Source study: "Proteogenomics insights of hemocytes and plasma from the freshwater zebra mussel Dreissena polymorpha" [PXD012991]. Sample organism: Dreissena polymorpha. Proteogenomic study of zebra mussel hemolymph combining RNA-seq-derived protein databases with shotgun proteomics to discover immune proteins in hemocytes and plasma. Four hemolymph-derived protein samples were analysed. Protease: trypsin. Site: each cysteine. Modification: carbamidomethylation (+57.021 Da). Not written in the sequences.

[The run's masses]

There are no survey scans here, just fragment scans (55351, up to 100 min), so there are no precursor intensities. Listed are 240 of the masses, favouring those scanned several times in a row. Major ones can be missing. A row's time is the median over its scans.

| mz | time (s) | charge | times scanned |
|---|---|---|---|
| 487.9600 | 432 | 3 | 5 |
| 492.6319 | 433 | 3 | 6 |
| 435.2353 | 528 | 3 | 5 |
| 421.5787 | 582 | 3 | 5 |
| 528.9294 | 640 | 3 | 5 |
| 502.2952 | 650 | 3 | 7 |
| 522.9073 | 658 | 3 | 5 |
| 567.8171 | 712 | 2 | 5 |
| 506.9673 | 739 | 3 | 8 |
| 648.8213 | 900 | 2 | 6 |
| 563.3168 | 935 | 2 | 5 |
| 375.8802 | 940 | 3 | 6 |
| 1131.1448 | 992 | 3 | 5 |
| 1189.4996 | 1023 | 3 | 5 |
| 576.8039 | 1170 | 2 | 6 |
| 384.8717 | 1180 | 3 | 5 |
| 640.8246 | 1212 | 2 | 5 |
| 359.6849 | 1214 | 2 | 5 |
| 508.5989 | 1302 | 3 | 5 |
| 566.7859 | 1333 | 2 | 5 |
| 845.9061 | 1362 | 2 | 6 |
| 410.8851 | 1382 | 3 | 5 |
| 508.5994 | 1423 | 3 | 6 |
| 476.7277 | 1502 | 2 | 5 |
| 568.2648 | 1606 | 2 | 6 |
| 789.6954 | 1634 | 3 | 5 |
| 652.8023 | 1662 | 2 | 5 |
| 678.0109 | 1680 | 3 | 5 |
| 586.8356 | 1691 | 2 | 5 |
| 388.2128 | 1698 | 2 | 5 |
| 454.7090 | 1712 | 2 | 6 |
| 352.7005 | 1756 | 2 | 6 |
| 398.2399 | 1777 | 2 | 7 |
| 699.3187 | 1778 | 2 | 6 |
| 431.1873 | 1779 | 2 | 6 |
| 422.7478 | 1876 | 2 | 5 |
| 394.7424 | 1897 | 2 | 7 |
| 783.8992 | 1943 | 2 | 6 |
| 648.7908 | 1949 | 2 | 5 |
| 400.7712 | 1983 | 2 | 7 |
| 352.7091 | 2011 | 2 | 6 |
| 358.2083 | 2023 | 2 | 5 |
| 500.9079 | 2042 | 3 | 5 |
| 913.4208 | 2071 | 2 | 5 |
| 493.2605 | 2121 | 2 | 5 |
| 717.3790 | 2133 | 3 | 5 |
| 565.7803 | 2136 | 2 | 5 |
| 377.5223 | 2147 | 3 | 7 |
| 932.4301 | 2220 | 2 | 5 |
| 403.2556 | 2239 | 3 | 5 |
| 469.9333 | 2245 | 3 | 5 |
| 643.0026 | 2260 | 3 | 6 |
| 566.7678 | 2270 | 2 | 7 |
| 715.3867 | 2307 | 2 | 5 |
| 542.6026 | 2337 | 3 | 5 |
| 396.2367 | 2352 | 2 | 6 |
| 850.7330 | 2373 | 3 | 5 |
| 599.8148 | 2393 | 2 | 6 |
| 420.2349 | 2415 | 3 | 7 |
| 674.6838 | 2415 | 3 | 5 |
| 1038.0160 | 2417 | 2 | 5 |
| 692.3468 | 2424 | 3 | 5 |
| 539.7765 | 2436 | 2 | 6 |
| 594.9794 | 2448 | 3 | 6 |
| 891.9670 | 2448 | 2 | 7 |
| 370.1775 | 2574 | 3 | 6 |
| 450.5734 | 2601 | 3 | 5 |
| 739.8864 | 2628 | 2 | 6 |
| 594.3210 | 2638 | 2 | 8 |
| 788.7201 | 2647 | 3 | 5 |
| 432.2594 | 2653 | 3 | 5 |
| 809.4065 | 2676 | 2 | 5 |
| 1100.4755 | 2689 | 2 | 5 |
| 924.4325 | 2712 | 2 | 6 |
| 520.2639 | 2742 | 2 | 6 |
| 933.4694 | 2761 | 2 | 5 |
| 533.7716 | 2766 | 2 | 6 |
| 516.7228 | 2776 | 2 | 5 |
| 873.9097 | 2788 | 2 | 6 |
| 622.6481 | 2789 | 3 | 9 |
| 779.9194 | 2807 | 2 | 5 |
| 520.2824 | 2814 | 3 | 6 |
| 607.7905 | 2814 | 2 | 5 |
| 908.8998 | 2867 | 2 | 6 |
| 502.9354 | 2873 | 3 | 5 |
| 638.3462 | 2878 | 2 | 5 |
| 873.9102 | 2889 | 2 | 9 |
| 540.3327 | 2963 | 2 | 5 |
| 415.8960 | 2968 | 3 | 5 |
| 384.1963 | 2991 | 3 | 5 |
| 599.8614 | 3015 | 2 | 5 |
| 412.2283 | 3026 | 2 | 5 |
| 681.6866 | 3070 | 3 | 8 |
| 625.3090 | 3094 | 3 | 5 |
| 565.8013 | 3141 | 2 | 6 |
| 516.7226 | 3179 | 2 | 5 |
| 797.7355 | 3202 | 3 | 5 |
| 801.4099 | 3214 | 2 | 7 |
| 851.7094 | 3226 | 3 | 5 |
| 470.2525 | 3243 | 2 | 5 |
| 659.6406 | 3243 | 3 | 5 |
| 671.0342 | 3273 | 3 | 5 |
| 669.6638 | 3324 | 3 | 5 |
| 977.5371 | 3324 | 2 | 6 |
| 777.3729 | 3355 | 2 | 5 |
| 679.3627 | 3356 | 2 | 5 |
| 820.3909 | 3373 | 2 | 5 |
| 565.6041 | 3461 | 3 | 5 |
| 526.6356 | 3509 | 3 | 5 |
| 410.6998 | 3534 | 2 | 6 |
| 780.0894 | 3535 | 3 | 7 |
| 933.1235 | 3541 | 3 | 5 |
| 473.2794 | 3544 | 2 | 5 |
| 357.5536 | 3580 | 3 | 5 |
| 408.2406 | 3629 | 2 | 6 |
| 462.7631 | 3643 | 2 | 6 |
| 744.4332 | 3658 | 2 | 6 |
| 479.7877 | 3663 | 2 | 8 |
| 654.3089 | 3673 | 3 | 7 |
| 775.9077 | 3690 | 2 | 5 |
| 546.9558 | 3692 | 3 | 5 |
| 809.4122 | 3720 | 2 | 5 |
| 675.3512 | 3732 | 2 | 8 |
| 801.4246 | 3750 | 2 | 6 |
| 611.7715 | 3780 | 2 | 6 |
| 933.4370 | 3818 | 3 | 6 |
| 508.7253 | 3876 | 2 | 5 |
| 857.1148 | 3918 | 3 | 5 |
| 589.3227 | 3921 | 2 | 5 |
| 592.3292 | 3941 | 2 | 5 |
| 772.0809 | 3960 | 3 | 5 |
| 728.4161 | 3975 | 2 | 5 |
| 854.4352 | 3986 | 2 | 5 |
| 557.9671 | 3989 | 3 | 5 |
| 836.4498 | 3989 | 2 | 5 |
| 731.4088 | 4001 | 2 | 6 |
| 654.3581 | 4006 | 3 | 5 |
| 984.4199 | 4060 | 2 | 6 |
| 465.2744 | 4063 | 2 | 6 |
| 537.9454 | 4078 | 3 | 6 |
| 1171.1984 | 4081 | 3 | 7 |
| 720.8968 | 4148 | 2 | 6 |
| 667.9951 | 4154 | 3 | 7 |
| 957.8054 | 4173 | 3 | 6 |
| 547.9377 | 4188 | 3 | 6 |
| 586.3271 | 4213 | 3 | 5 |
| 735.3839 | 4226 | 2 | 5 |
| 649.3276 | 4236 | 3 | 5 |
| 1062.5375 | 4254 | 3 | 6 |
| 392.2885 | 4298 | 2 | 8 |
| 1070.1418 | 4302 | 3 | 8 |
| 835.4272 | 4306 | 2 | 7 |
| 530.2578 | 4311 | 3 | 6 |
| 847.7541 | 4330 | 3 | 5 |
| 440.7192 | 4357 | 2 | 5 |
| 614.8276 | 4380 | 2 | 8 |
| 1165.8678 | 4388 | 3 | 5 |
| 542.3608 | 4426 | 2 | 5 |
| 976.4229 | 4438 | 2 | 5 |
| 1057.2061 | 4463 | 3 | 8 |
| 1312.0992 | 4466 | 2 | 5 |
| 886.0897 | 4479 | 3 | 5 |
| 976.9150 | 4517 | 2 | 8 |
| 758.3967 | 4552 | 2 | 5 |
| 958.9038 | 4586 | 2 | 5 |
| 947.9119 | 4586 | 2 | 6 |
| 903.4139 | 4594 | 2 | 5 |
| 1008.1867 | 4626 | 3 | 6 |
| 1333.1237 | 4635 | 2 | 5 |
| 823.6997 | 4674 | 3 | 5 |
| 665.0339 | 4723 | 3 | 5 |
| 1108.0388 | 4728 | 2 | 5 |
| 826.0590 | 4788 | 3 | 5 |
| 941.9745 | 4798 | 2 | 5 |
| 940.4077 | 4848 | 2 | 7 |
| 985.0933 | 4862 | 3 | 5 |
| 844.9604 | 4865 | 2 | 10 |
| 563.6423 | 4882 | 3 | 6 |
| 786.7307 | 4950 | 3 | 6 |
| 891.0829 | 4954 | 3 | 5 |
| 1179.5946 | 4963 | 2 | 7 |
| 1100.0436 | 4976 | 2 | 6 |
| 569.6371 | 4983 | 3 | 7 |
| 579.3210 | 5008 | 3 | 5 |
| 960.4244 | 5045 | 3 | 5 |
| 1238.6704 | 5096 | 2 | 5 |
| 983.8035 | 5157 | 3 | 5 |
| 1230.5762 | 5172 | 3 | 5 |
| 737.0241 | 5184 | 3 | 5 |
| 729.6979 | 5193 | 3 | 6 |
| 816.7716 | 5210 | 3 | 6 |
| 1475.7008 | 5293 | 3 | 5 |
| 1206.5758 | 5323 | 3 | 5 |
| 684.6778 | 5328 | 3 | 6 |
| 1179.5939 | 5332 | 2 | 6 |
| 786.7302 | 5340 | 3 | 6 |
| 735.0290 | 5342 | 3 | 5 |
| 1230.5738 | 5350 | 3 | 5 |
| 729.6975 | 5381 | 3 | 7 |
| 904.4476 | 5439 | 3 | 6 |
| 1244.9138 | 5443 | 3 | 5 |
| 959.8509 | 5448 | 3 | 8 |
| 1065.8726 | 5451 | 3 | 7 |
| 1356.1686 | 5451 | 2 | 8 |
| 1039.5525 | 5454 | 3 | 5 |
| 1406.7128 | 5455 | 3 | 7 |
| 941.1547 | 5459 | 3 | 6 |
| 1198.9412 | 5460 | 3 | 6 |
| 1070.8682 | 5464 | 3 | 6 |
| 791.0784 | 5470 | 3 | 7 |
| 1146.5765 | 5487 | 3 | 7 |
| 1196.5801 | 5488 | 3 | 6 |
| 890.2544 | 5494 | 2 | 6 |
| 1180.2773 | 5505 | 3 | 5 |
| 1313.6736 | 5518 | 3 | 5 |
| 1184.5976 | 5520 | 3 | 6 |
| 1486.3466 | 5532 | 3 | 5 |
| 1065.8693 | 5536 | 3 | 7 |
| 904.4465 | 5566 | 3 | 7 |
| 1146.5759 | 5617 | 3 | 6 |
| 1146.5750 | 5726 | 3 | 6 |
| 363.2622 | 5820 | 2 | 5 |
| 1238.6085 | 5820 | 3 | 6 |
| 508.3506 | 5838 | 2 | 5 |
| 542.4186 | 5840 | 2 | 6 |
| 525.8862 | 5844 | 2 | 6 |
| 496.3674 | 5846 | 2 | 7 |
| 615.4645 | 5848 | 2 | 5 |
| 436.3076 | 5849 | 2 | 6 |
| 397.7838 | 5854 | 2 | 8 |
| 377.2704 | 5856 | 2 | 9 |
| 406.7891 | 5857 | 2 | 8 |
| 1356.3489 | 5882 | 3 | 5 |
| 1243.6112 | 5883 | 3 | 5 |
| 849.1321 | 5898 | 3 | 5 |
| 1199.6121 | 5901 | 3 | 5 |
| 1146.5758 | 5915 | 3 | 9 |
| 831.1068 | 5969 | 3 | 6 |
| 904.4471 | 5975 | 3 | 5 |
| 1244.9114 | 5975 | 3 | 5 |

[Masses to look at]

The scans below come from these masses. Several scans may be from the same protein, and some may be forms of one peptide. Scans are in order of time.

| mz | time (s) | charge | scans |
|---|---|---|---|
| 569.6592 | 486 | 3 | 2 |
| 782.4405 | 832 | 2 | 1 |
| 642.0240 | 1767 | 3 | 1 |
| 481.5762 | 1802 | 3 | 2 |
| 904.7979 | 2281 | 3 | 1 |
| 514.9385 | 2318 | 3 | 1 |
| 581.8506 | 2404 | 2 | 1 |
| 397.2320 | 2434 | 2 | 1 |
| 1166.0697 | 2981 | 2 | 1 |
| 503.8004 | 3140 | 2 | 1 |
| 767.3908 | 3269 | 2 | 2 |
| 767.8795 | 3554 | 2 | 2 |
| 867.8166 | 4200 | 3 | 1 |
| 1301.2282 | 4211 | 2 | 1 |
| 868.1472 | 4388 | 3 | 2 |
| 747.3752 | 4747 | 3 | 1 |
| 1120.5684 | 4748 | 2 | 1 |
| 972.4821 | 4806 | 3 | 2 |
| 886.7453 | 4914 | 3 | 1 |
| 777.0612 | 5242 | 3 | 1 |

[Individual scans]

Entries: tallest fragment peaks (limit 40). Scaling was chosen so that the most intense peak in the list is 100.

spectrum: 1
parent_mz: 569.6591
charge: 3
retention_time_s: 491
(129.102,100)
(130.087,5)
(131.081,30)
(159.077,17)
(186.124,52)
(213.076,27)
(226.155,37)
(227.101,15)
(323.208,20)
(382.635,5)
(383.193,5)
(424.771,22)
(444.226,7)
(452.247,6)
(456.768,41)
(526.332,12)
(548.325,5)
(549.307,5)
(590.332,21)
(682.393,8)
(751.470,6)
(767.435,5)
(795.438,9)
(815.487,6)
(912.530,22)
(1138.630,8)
Identified fragments: y5+ = 590.33 | y7+ = 815.49 | y8+ = 912.53 | y8++ = 456.77 | y10+ = 1138.63 | y12++ = 682.39 | b2+ = 159.08 | b8+ = 795.44 | y1-H2O+ = 129.10 | y1-NH3+ = 130.09 | y5-CH4SO+ = 526.33 | y8-CH4SO++ = 424.77 | a2+ = 131.08 | precursor-CH4SO+++ = 548.33 | internal PKP = 323.21 | internal KPAM[+15.9949] = 444.23 | internal PKPE = 452.25 | internal PKPEP = 549.31
Best candidate: SAGKPKPEPPKPAM[+15.9949]KK
How sure: 0.90
Source protein: Uncharacterized protein (DPMN_130614, A0A9D4HBB2)

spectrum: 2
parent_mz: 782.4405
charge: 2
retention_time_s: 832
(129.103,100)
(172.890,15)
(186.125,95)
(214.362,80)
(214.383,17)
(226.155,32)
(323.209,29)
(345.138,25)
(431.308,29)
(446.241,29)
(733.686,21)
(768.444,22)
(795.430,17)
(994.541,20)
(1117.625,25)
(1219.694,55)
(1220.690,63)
Identified fragments: y4+ = 446.24 | y7+ = 768.44 | y9+ = 994.54 | y11+ = 1219.69 | b8+ = 795.43 | b11+ = 1117.63 | y1-H2O+ = 129.10 | internal PKP = 323.21 | y11+ 13C = 1220.69
Best candidate: SAGKPKPEPPKPAMK as its M+1 isotope
How sure: 0.90
Source protein: Uncharacterized protein (DPMN_130614, A0A9D4HBB2)

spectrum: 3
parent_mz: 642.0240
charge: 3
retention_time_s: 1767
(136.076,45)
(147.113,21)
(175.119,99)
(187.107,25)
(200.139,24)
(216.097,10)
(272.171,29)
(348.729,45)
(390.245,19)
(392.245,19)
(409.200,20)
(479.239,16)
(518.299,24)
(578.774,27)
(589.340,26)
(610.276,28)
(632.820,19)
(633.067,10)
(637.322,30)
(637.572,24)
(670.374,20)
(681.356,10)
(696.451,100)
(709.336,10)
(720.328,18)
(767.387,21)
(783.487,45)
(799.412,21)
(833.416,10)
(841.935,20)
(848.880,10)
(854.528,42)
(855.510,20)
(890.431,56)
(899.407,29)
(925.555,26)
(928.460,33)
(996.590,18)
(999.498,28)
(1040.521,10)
Identified fragments: y1+ = 175.12 | y2+ = 272.17 | y6+ = 696.45 | y6++ = 348.73 | y7+ = 783.49 | y7++ = 392.25 | y9+ = 925.56 | y10+ = 996.59 | y16++ = 841.94 | b6+ = 670.37 | b7+ = 799.41 | b8+ = 928.46 | b9+ = 999.50 | y16-NH3++ = 833.42 | internal AK = 200.14
Best candidate: KLDEIAEEAAASPAKKPR
How sure: 0.99
Source protein: Uncharacterized protein (DPMN_130614, A0A9D4HBB2)

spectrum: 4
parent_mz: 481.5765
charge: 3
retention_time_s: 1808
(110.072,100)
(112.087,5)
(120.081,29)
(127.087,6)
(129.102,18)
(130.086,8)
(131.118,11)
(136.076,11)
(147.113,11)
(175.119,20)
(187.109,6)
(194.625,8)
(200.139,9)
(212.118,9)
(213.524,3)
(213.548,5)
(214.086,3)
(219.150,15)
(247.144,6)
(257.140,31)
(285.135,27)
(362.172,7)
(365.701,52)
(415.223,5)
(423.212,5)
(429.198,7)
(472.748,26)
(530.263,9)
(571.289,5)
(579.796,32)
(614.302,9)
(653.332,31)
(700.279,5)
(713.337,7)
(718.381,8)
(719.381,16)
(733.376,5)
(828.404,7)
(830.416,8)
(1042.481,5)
Identified fragments: y1+ = 175.12 | y3++ = 194.63 | y6++ = 365.70 | y7++ = 423.21 | y8++ = 472.75 | y9++ = 530.26 | y10++ = 579.80 | y11++ = 653.33 | b2+ = 285.14 | y5-NH3+ = 614.30 | y7-NH3+ = 828.40 | y10-NH3++ = 571.29 | a2+ = 257.14 | internal FV-CO = 219.15 | internal FV = 247.14 | internal FVD = 362.17 | internal VDVD = 429.20 | imm. H = 110.07 | imm. R-NH3 = 112.09 | imm. F = 120.08
Best candidate: HFVDVDVNEGRR
How sure: 0.99
Source protein: Uncharacterized protein (DPMN_130614, A0A9D4HBB2)

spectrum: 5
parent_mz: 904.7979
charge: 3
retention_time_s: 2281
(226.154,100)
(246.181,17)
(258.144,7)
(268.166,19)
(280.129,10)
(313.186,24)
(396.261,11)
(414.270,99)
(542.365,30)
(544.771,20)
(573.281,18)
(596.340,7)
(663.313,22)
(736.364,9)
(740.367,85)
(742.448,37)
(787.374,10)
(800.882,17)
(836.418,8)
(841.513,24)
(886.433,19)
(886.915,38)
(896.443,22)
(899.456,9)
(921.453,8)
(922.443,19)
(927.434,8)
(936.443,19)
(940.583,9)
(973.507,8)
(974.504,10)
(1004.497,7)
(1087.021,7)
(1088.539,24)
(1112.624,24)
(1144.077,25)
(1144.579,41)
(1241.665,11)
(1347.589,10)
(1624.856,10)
Identified fragments: y2+ = 246.18 | y4+ = 414.27 | y5+ = 542.37 | y7+ = 742.45 | y8+ = 841.51 | y9+ = 940.58 | y11+ = 1112.62 | y12+ = 1241.67 | y16+ = 1624.86 | y19++ = 974.50 | y22++ = 1144.08 | b9+ = 973.51 | b10+ = 1088.54 | b10++ = 544.77 | b11++ = 573.28 | b14++ = 736.36 | b15++ = 800.88 | b17++ = 886.92 | b18++ = 936.44 | y4-H2O+ = 396.26 | b3-H2O+ = 280.13 | b18-H2O++ = 927.43 | internal PK = 226.15 | internal EK = 258.14 | internal PAV = 268.17 | internal SPK = 313.19 | y22++ 13C = 1144.58
Best candidate: [+42.0106]-ASPKPEIAHDGPTQEGDVVAEKPAVK
How sure: 0.99
Source protein: Uncharacterized protein (DPMN_130614, A0A9D4HBB2)

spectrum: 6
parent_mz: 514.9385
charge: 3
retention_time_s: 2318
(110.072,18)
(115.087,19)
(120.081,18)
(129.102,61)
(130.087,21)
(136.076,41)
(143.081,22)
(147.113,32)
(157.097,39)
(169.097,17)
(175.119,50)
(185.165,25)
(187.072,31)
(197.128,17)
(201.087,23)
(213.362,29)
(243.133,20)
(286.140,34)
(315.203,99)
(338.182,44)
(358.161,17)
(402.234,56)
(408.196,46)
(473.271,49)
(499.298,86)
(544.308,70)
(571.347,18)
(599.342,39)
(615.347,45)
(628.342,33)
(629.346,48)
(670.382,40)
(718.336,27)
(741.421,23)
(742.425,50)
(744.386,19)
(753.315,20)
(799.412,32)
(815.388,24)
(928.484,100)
Compared with scan 3, the neutral mass is about 381.26 Da lighter. Recurring here: scan 3's b6+ and b7+. Shifted by that mass: that scan's y6+ to 315.20 (y3+ here), y7+ to 402.23 (y4+ here), y9+ to 544.31 (y6+ here), y10+ to 615.35 (y7+ here).
Identified fragments: y1+ = 147.11 | y3+ = 315.20 | y4+ = 402.23 | y5+ = 473.27 | y6+ = 544.31 | y7+ = 615.35 | y8+ = 744.39 | b5+ = 599.34 | b6+ = 670.38 | b7+ = 799.41 | y1-H2O+ = 129.10 | y1-NH3+ = 130.09 | a5+ = 571.35 | internal LDE = 358.16
Best candidate: KLDEIAEEAAASPAK
How sure: 0.99
Source protein: Uncharacterized protein (DPMN_130614, A0A9D4HBB2)

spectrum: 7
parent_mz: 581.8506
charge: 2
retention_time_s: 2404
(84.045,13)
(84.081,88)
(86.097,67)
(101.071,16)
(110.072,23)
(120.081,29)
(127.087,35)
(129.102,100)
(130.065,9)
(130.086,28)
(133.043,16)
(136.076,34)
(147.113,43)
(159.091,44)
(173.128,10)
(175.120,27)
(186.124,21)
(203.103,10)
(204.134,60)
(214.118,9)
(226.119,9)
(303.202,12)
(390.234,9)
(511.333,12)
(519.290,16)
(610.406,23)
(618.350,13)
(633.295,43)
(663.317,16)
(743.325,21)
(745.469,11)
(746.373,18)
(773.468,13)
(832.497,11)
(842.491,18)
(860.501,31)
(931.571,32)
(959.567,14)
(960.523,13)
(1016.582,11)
Identified fragments: y1+ = 147.11 | y2+ = 204.13 | y3+ = 303.20 | y4+ = 390.23 | b4+ = 511.33 | b5+ = 610.41 | b6+ = 773.47 | b7+ = 860.50 | b8+ = 959.57 | b9+ = 1016.58 | y1-H2O+ = 129.10 | y1-NH3+ = 130.09 | y2-H2O+ = 186.12 | b7-H2O+ = 842.49 | a6+ = 745.47 | a8+ = 931.57 | imm. Q-NH3 = 84.05 | imm. K-NH3 = 84.08 | imm. L/I = 86.10 | imm. Q = 101.07 | imm. Y = 136.08
Best candidate: RQLLVYSVGK
How sure: 0.99
Source protein: Coronin (DPMN_056137, A0A9D4CSN0)

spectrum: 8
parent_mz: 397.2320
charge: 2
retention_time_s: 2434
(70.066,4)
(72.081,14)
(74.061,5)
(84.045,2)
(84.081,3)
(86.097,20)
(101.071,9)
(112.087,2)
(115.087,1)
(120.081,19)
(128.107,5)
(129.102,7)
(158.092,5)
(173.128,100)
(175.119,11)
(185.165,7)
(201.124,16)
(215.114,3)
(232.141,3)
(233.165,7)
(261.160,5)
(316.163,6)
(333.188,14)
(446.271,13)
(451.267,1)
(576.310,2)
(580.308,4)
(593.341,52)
Identified fragments: y1+ = 175.12 | y2+ = 232.14 | y3+ = 333.19 | y4+ = 446.27 | y5+ = 593.34 | b2+ = 201.12 | y1-NH3+ = 158.09 | y2-NH3+ = 215.11 | y3-NH3+ = 316.16 | y5-NH3+ = 576.31 | a1+ = 74.06 | a2+ = 173.13 | internal FL-CO = 233.17 | internal FL = 261.16 | imm. V = 72.08 | imm. L/I = 86.10 | imm. R-NH3 = 112.09 | imm. F = 120.08
Best candidate: TVFLTGR
How sure: 0.99
Source protein: Coronin (DPMN_056137, A0A9D4CSN0)

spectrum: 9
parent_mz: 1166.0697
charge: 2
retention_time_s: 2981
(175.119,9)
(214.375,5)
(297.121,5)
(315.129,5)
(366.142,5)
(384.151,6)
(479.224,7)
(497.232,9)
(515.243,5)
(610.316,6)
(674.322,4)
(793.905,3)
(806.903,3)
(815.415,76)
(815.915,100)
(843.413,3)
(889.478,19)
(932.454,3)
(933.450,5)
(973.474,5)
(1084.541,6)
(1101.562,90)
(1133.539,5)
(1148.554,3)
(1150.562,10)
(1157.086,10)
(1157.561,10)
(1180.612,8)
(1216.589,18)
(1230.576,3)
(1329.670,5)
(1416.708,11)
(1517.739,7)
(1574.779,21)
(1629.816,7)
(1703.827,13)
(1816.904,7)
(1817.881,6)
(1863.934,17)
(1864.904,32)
Identified fragments: y8+ = 889.48 | y10+ = 1101.56 | y11+ = 1216.59 | y12+ = 1329.67 | y13+ = 1416.71 | y14+ = 1517.74 | y15+ = 1574.78 | y16+ = 1703.83 | y17+ = 1816.90 | b3+ = 315.13 | b5+ = 515.24 | b12+ = 1230.58 | y10-NH3+ = 1084.54 | y16-H2O++ = 843.41 | b3-H2O+ = 297.12 | b4-H2O+ = 384.15 | b5-H2O+ = 497.23 | b6-H2O+ = 610.32 | precursor-H2O++ = 1157.09 | precursor-NH3++ = 1157.56
Best candidate: EGQSLLEGTSIDPDATTRGQQK
How sure: 0.90
Source protein: Uncharacterized protein (DPMN_130614, A0A9D4HBB2)

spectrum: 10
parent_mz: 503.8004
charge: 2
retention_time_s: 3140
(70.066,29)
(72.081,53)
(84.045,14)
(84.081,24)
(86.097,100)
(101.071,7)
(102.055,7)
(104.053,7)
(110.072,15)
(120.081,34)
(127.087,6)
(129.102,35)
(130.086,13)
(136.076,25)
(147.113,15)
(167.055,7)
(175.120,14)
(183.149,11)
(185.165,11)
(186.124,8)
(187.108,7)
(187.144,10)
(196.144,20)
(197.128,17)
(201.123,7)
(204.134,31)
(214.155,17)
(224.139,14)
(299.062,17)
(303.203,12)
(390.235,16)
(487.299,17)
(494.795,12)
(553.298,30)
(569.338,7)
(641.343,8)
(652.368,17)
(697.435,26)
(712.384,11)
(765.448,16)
Against scan 7, this peptide measures about 156.10 Da lighter. Shared peaks include scan 7's y1+, y2+, y3+ and y4+.
Identified fragments: y1+ = 147.11 | y2+ = 204.13 | y3+ = 303.20 | y4+ = 390.24 | y5+ = 553.30 | y6+ = 652.37 | y7+ = 765.45 | y1-H2O+ = 129.10 | y1-NH3+ = 130.09 | y2-H2O+ = 186.12 | y2-NH3+ = 187.11 | b2-H2O+ = 224.14 | a1+ = 101.07 | a2+ = 214.16 | precursor-H2O++ = 494.80 | imm. V = 72.08 | imm. Q-NH3 = 84.05 | imm. K-NH3 = 84.08 | imm. L/I = 86.10 | imm. Y = 136.08
Best candidate: QLLVYSVGK
How sure: 0.99
Source protein: Coronin (DPMN_056137, A0A9D4CSN0)

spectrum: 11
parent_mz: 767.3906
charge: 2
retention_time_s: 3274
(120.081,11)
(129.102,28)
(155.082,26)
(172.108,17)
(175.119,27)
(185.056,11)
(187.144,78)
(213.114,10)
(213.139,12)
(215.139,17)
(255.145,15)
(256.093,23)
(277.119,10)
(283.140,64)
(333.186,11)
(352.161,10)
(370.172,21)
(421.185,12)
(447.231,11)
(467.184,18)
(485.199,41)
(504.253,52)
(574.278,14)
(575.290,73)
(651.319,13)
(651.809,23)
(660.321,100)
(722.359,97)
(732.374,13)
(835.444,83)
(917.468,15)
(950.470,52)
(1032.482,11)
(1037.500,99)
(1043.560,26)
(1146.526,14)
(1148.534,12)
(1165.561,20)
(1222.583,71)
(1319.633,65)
Identified fragments: y1+ = 175.12 | y3+ = 333.19 | y4+ = 447.23 | y5+ = 504.25 | y6+ = 575.29 | y7+ = 722.36 | y8+ = 835.44 | y9+ = 950.47 | y10+ = 1037.50 | y11+ = 1165.56 | y12+ = 1222.58 | y13+ = 1319.63 | y13++ = 660.32 | b2+ = 215.14 | y11-NH3+ = 1148.53 | y11-H2O++ = 574.28 | y13-H2O++ = 651.32 | y13-NH3++ = 651.81 | a2+ = 187.14 | internal PG = 155.08 | internal PGQ = 283.14 | internal PGQS = 370.17 | internal PGQSD = 485.20 | imm. F = 120.08
Best candidate: TLPGQSDLFAGNGTR
How sure: 0.99
Source protein: Coronin (DPMN_056137, A0A9D4CSN0)

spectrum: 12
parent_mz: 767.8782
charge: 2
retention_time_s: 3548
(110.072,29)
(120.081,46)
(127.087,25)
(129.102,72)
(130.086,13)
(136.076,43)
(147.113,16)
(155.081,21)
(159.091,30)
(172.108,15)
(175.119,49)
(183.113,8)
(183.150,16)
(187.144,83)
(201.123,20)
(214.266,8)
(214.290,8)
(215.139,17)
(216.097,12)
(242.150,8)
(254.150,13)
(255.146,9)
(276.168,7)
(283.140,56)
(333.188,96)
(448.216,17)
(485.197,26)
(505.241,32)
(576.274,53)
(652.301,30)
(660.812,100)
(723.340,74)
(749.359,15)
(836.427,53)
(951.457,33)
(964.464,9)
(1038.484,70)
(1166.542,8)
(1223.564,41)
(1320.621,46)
Compared with scan 11, this peptide measures about 0.98 Da heavier. Recurring here: that scan's b2+, y1+ and y3+. Moved by the same mass: scan 11's y4+ to 448.22, y5+ to 505.24, y6+ to 576.27, y7+ to 723.34, y8+ to 836.43.
Identified fragments: y1+ = 175.12 | y2+ = 276.17 | y3+ = 333.19 | y4+ = 448.22 | y5+ = 505.24 | y6+ = 576.27 | y7+ = 723.34 | y8+ = 836.43 | y9+ = 951.46 | y10+ = 1038.48 | y11+ = 1166.54 | y12+ = 1223.56 | y13+ = 1320.62 | y13++ = 660.81 | b2+ = 215.14 | y13-NH3++ = 652.30 | a2+ = 187.14 | internal PG-CO = 127.09 | internal PG = 155.08 | internal QS = 216.10 | internal PGQ = 283.14 | internal PGQSD = 485.20 | imm. F = 120.08
Best candidate: TLPGQSDLFAGN[+0.9840]GTR
How sure: 0.99
Source protein: Coronin (DPMN_056137, A0A9D4CSN0)

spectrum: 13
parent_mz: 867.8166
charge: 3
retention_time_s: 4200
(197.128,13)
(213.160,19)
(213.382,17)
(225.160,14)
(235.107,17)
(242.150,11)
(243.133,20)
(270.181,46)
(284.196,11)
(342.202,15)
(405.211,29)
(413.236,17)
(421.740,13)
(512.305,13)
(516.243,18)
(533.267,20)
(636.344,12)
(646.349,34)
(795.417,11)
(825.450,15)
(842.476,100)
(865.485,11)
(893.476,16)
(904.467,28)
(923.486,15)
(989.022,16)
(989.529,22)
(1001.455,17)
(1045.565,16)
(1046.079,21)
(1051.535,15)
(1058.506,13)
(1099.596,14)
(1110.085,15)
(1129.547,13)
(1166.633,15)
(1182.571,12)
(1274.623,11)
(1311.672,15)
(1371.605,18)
Identified fragments: y4+ = 405.21 | y5+ = 533.27 | y6+ = 646.35 | y8+ = 842.48 | y8++ = 421.74 | y11+ = 1099.60 | y13+ = 1311.67 | y19++ = 989.02 | y20++ = 1045.57 | y21++ = 1110.09 | y22++ = 1166.63 | b3+ = 270.18 | b5+ = 512.31 | y5-NH3+ = 516.24 | y8-NH3+ = 825.45 | y18-NH3++ = 923.49 | internal VP = 197.13 | internal VL = 213.16 | internal LQ = 242.15 | internal LE = 243.13 | internal AVL = 284.20 | internal VLE = 342.20 | internal AVLE = 413.24 | internal PGRLPD = 636.34 | y19++ 13C = 989.53
Best candidate: VAVLELNQPGRLPDTGVPVLQNGSK
How sure: 0.90
Source protein: Coronin (DPMN_056137, A0A9D4CSN0)

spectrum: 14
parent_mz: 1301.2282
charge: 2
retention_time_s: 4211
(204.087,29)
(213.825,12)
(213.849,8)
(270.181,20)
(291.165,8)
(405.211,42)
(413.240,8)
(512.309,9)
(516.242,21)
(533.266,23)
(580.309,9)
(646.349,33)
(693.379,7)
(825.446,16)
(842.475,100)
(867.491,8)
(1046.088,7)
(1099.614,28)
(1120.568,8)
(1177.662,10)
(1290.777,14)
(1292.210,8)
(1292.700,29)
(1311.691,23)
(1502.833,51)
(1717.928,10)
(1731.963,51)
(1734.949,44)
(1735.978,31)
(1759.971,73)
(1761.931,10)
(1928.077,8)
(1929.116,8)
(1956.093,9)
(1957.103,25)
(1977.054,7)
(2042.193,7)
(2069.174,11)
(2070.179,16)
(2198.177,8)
The same neutral mass as scan 13, at another charge and at about the same time. The peaks in common include scan 13's b3+, b5+, y4+, y5+, y6+, y8+, y11+ and y13+.
Identified fragments: y3+ = 291.17 | y4+ = 405.21 | y5+ = 533.27 | y6+ = 646.35 | y8+ = 842.48 | y11+ = 1099.61 | y13+ = 1311.69 | y17+ = 1734.95 | y19+ = 1977.05 | b3+ = 270.18 | b5+ = 512.31 | b8+ = 867.49 | b11+ = 1177.66 | b14+ = 1502.83 | b17+ = 1759.97 | b19+ = 1956.09 | b20+ = 2069.17 | y5-NH3+ = 516.24 | y8-NH3+ = 825.45 | y17-NH3+ = 1717.93 | precursor-H2O++ = 1292.21 | precursor-NH3++ = 1292.70 | internal AVLE = 413.24 | b20+ 13C = 2070.18
Best candidate: VAVLELNQPGRLPDTGVPVLQNGSK
How sure: 0.99
Source protein: Coronin (DPMN_056137, A0A9D4CSN0)

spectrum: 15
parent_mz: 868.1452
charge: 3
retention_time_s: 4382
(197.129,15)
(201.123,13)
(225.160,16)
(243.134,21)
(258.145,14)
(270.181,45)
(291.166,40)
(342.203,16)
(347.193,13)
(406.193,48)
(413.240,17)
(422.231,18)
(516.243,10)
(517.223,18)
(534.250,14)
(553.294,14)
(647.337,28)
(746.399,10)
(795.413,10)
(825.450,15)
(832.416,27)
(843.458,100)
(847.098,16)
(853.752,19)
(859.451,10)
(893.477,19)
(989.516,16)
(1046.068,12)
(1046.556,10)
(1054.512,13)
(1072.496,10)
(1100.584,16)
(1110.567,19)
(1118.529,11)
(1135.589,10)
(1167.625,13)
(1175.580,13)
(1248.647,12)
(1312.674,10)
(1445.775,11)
Against scan 14, the neutral mass is about 0.97 Da heavier. Shared peaks include that scan's b3+ and y3+. Moved by the same mass: scan 14's y4+ to 406.19, y5+ to 534.25, y6+ to 647.34, y8+ to 843.46, y11+ to 1100.58.
Identified fragments: y3+ = 291.17 | y4+ = 406.19 | y5+ = 534.25 | y6+ = 647.34 | y7+ = 746.40 | y8+ = 843.46 | y8++ = 422.23 | y11+ = 1100.58 | y13+ = 1312.67 | y19++ = 989.52 | y20++ = 1046.07 | y21++ = 1110.57 | b3+ = 270.18 | y5-H2O+ = 516.24 | y5-NH3+ = 517.22 | y8-H2O+ = 825.45 | y17-H2O++ = 859.45 | internal VP = 197.13 | internal LE = 243.13 | internal TGV = 258.15 | internal VLE = 342.20 | internal AVLE = 413.24 | internal PVLQN[+0.9840] = 553.29
Best candidate: VAVLELNQPGRLPDTGVPVLQN[+0.9840]GSK
How sure: 0.98
Source protein: Coronin (DPMN_056137, A0A9D4CSN0)

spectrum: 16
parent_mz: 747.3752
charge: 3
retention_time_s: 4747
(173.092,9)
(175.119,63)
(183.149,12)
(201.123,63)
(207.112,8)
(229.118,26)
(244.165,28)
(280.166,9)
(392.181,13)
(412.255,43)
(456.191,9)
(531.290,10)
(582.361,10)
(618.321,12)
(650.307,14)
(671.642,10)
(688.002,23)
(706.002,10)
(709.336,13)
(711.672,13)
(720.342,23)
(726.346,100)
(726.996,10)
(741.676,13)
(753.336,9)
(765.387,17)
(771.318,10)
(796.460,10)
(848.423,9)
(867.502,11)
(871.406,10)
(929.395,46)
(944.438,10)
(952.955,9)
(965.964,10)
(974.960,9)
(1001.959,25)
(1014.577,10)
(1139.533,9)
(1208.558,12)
Identified fragments: y2+ = 244.17 | y4+ = 412.26 | y6+ = 582.36 | y8+ = 796.46 | y9+ = 867.50 | y10+ = 1014.58 | b3++ = 207.11 | b6+ = 771.32 | b8+ = 929.40 | b10+ = 1139.53 | y17-NH3++ = 848.42 | b8-H2O++ = 456.19 | b11-H2O+ = 1208.56 | a2+ = 229.12
Best candidate: [+42.0106]-VDRDENTGPLSFADVGIPAPK
How sure: 0.99
Source protein: DUF7789 domain-containing protein (DPMN_123011, A0A9D4GTL1)

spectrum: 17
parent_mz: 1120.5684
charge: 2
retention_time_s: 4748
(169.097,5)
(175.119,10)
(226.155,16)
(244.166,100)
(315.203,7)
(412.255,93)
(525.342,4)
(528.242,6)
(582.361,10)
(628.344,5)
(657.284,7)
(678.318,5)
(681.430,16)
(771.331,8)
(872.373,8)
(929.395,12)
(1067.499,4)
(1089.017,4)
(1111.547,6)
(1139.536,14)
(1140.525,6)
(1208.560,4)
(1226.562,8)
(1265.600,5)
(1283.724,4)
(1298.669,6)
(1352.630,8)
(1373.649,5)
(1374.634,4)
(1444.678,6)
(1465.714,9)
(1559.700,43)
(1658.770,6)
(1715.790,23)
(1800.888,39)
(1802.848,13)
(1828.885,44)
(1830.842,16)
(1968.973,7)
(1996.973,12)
The same neutral mass as scan 16, at another charge and at about the same time. Shared peaks include that scan's b6+, b8+, b10+, y2+, y4+ and y6+.
Identified fragments: y2+ = 244.17 | y3+ = 315.20 | y4+ = 412.26 | y5+ = 525.34 | y6+ = 582.36 | y7+ = 681.43 | b4+ = 528.24 | b5+ = 657.28 | b6+ = 771.33 | b7+ = 872.37 | b8+ = 929.40 | b10+ = 1139.54 | b11+ = 1226.56 | b13+ = 1444.68 | b14+ = 1559.70 | b15+ = 1658.77 | b16+ = 1715.79 | b17+ = 1828.89 | b19+ = 1996.97 | y2-H2O+ = 226.16 | b11-H2O+ = 1208.56 | b12-H2O++ = 678.32 | a17+ = 1800.89 | a19+ = 1968.97 | internal PA = 169.10
Best candidate: [+42.0106]-VDRDENTGPLSFADVGIPAPK
How sure: 0.99
Source protein: DUF7789 domain-containing protein (DPMN_123011, A0A9D4GTL1)

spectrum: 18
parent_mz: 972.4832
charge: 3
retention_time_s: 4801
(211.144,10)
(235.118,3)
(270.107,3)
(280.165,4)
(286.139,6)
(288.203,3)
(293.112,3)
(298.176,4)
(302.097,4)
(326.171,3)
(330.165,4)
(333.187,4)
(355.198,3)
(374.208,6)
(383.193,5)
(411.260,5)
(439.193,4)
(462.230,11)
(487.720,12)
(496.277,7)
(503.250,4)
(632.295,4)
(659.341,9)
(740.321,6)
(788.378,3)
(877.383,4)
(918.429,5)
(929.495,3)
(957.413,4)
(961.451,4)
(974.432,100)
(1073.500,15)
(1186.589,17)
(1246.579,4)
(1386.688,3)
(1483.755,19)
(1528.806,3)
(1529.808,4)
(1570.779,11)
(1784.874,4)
Identified fragments: y3+ = 333.19 | y4+ = 462.23 | y6+ = 740.32 | y7+ = 877.38 | y7++ = 439.19 | y8+ = 974.43 | y8++ = 487.72 | y9+ = 1073.50 | y10+ = 1186.59 | y12+ = 1386.69 | y13+ = 1483.76 | y14+ = 1570.78 | y16+ = 1784.87 | b3+ = 286.14 | b4+ = 383.19 | b5+ = 496.28 | b6+ = 659.34 | b7+ = 788.38 | b11+ = 1246.58 | y8-NH3+ = 957.41 | a4+ = 355.20 | internal PL = 211.14 | internal PH = 235.12 | internal GN[+0.9840]P = 270.11 | internal PSI-H2O = 280.17 | internal YE = 293.11 | internal PSI = 298.18 | internal DEG = 302.10 | internal N[+0.9840]PL = 326.17 | internal TLD = 330.17 | internal PLY = 374.21 | internal PSIL = 411.26 | internal PLYE = 503.25 | internal PLYEE = 632.30
Best candidate: LGN[+0.9840]PLYEETLDVSPSILVPHYDEGTR
How sure: 0.95
Source protein: Coronin (DPMN_056137, A0A9D4CSN0)

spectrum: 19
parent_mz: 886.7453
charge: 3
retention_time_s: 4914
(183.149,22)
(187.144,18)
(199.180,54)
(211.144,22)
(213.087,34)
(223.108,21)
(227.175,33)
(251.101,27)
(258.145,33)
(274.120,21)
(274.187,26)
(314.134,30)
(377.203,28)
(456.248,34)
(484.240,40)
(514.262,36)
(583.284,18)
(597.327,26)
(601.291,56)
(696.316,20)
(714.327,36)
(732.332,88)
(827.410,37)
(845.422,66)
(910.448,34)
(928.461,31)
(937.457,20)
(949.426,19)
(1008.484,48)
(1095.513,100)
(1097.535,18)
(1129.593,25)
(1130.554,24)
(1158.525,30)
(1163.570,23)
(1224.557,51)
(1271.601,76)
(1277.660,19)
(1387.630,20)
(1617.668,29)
Identified fragments: y3+ = 377.20 | y4+ = 514.26 | y5+ = 601.29 | y6+ = 732.33 | y7+ = 845.42 | y8+ = 1008.48 | y9+ = 1095.51 | y10+ = 1224.56 | y11+ = 1387.63 | y13+ = 1617.67 | b2+ = 211.14 | b5+ = 484.24 | b6+ = 597.33 | b8+ = 827.41 | b9+ = 928.46 | b12+ = 1271.60 | y2-H2O+ = 258.15 | y5-H2O+ = 583.28 | y6-H2O+ = 714.33 | y20-NH3++ = 1158.53 | b9-H2O+ = 910.45 | a2+ = 183.15 | a5+ = 456.25 | internal PD = 213.09 | internal SY-CO = 223.11 | internal SY = 251.10 | internal PDT = 314.13
Best candidate: IPDTGLTETLDDYESYLMSHTEK
How sure: 0.98
Source protein: Coronin (DPMN_056137, A0A9D4CSN0)

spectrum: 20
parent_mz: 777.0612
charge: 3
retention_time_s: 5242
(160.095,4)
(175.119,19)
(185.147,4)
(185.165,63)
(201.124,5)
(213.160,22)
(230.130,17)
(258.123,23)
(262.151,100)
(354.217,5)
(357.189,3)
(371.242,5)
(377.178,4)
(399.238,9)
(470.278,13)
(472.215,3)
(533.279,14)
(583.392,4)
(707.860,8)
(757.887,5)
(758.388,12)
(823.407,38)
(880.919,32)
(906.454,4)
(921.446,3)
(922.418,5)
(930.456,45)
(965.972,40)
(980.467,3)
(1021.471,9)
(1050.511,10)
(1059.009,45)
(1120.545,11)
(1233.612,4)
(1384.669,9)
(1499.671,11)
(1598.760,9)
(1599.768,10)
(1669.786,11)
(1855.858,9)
Identified fragments: y1+ = 175.12 | y2+ = 262.15 | y3+ = 377.18 | y4+ = 533.28 | y13++ = 757.89 | y14++ = 823.41 | y15++ = 880.92 | y16++ = 930.46 | y17++ = 965.97 | y18++ = 1059.01 | b2+ = 213.16 | b3+ = 399.24 | b4+ = 470.28 | y9-NH3+ = 1021.47 | y10-NH3+ = 1120.55 | y11-NH3+ = 1233.61 | y16-H2O++ = 921.45 | y18-NH3++ = 1050.51 | a2+ = 185.17 | a3+ = 371.24 | internal WA-CO = 230.13 | internal WA = 258.12
Best candidate: VIWAVDMTYLVVSGFDRDSR
How sure: 0.99
Source protein: Coronin (DPMN_056137, A0A9D4CSN0)

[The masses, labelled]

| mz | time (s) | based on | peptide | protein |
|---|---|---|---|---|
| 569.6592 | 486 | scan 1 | SAGKPKPEPPKPAM[+15.9949]KK | Uncharacterized protein (A0A9D4HBB2) |
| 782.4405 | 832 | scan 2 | SAGKPKPEPPKPAMK as its M+1 isotope | Uncharacterized protein (A0A9D4HBB2) |
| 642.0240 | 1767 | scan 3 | KLDEIAEEAAASPAKKPR | Uncharacterized protein (A0A9D4HBB2) |
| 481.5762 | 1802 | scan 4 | HFVDVDVNEGRR | Uncharacterized protein (A0A9D4HBB2) |
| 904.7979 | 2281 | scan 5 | [+42.0106]-ASPKPEIAHDGPTQEGDVVAEKPAVK | Uncharacterized protein (A0A9D4HBB2) |
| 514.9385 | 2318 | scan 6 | KLDEIAEEAAASPAK | Uncharacterized protein (A0A9D4HBB2) |
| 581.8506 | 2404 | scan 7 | RQLLVYSVGK | Coronin (A0A9D4CSN0) |
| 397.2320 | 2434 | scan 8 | TVFLTGR | Coronin (A0A9D4CSN0) |
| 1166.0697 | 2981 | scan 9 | EGQSLLEGTSIDPDATTRGQQK | Uncharacterized protein (A0A9D4HBB2) |
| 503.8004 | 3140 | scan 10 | QLLVYSVGK | Coronin (A0A9D4CSN0) |
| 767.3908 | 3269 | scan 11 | TLPGQSDLFAGNGTR | Coronin (A0A9D4CSN0) |
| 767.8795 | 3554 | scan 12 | TLPGQSDLFAGN[+0.9840]GTR | Coronin (A0A9D4CSN0) |
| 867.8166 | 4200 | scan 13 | VAVLELNQPGRLPDTGVPVLQNGSK | Coronin (A0A9D4CSN0) |
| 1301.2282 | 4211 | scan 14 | VAVLELNQPGRLPDTGVPVLQNGSK | Coronin (A0A9D4CSN0) |
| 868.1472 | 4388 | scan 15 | VAVLELNQPGRLPDTGVPVLQN[+0.9840]GSK | Coronin (A0A9D4CSN0) |
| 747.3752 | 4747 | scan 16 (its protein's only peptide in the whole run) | [+42.0106]-VDRDENTGPLSFADVGIPAPK | DUF7789 domain-containing protein (A0A9D4GTL1) (rests on one peptide) |
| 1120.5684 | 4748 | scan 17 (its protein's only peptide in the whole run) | [+42.0106]-VDRDENTGPLSFADVGIPAPK | DUF7789 domain-containing protein (A0A9D4GTL1) (rests on one peptide) |
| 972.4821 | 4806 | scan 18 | LGN[+0.9840]PLYEETLDVSPSILVPHYDEGTR | Coronin (A0A9D4CSN0) |
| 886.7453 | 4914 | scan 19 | IPDTGLTETLDDYESYLMSHTEK | Coronin (A0A9D4CSN0) |
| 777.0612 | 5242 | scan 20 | VIWAVDMTYLVVSGFDRDSR | Coronin (A0A9D4CSN0) |

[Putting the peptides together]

- Scans 1, 2, 3, 4, 5, 6 and 9: 7 peptides of Uncharacterized protein (DPMN_130614, A0A9D4HBB2). These scans cover residues 2-27, 38-77, 131-142 and 145-160 of its 208 residues.
- Scans 7, 8, 10, 11, 12, 13, 14, 15, 18, 19 and 20: 8 peptides of Coronin (DPMN_056137, A0A9D4CSN0). These scans cover residues 29-43, 55-79, 107-129 and 218-280 of its 425 residues.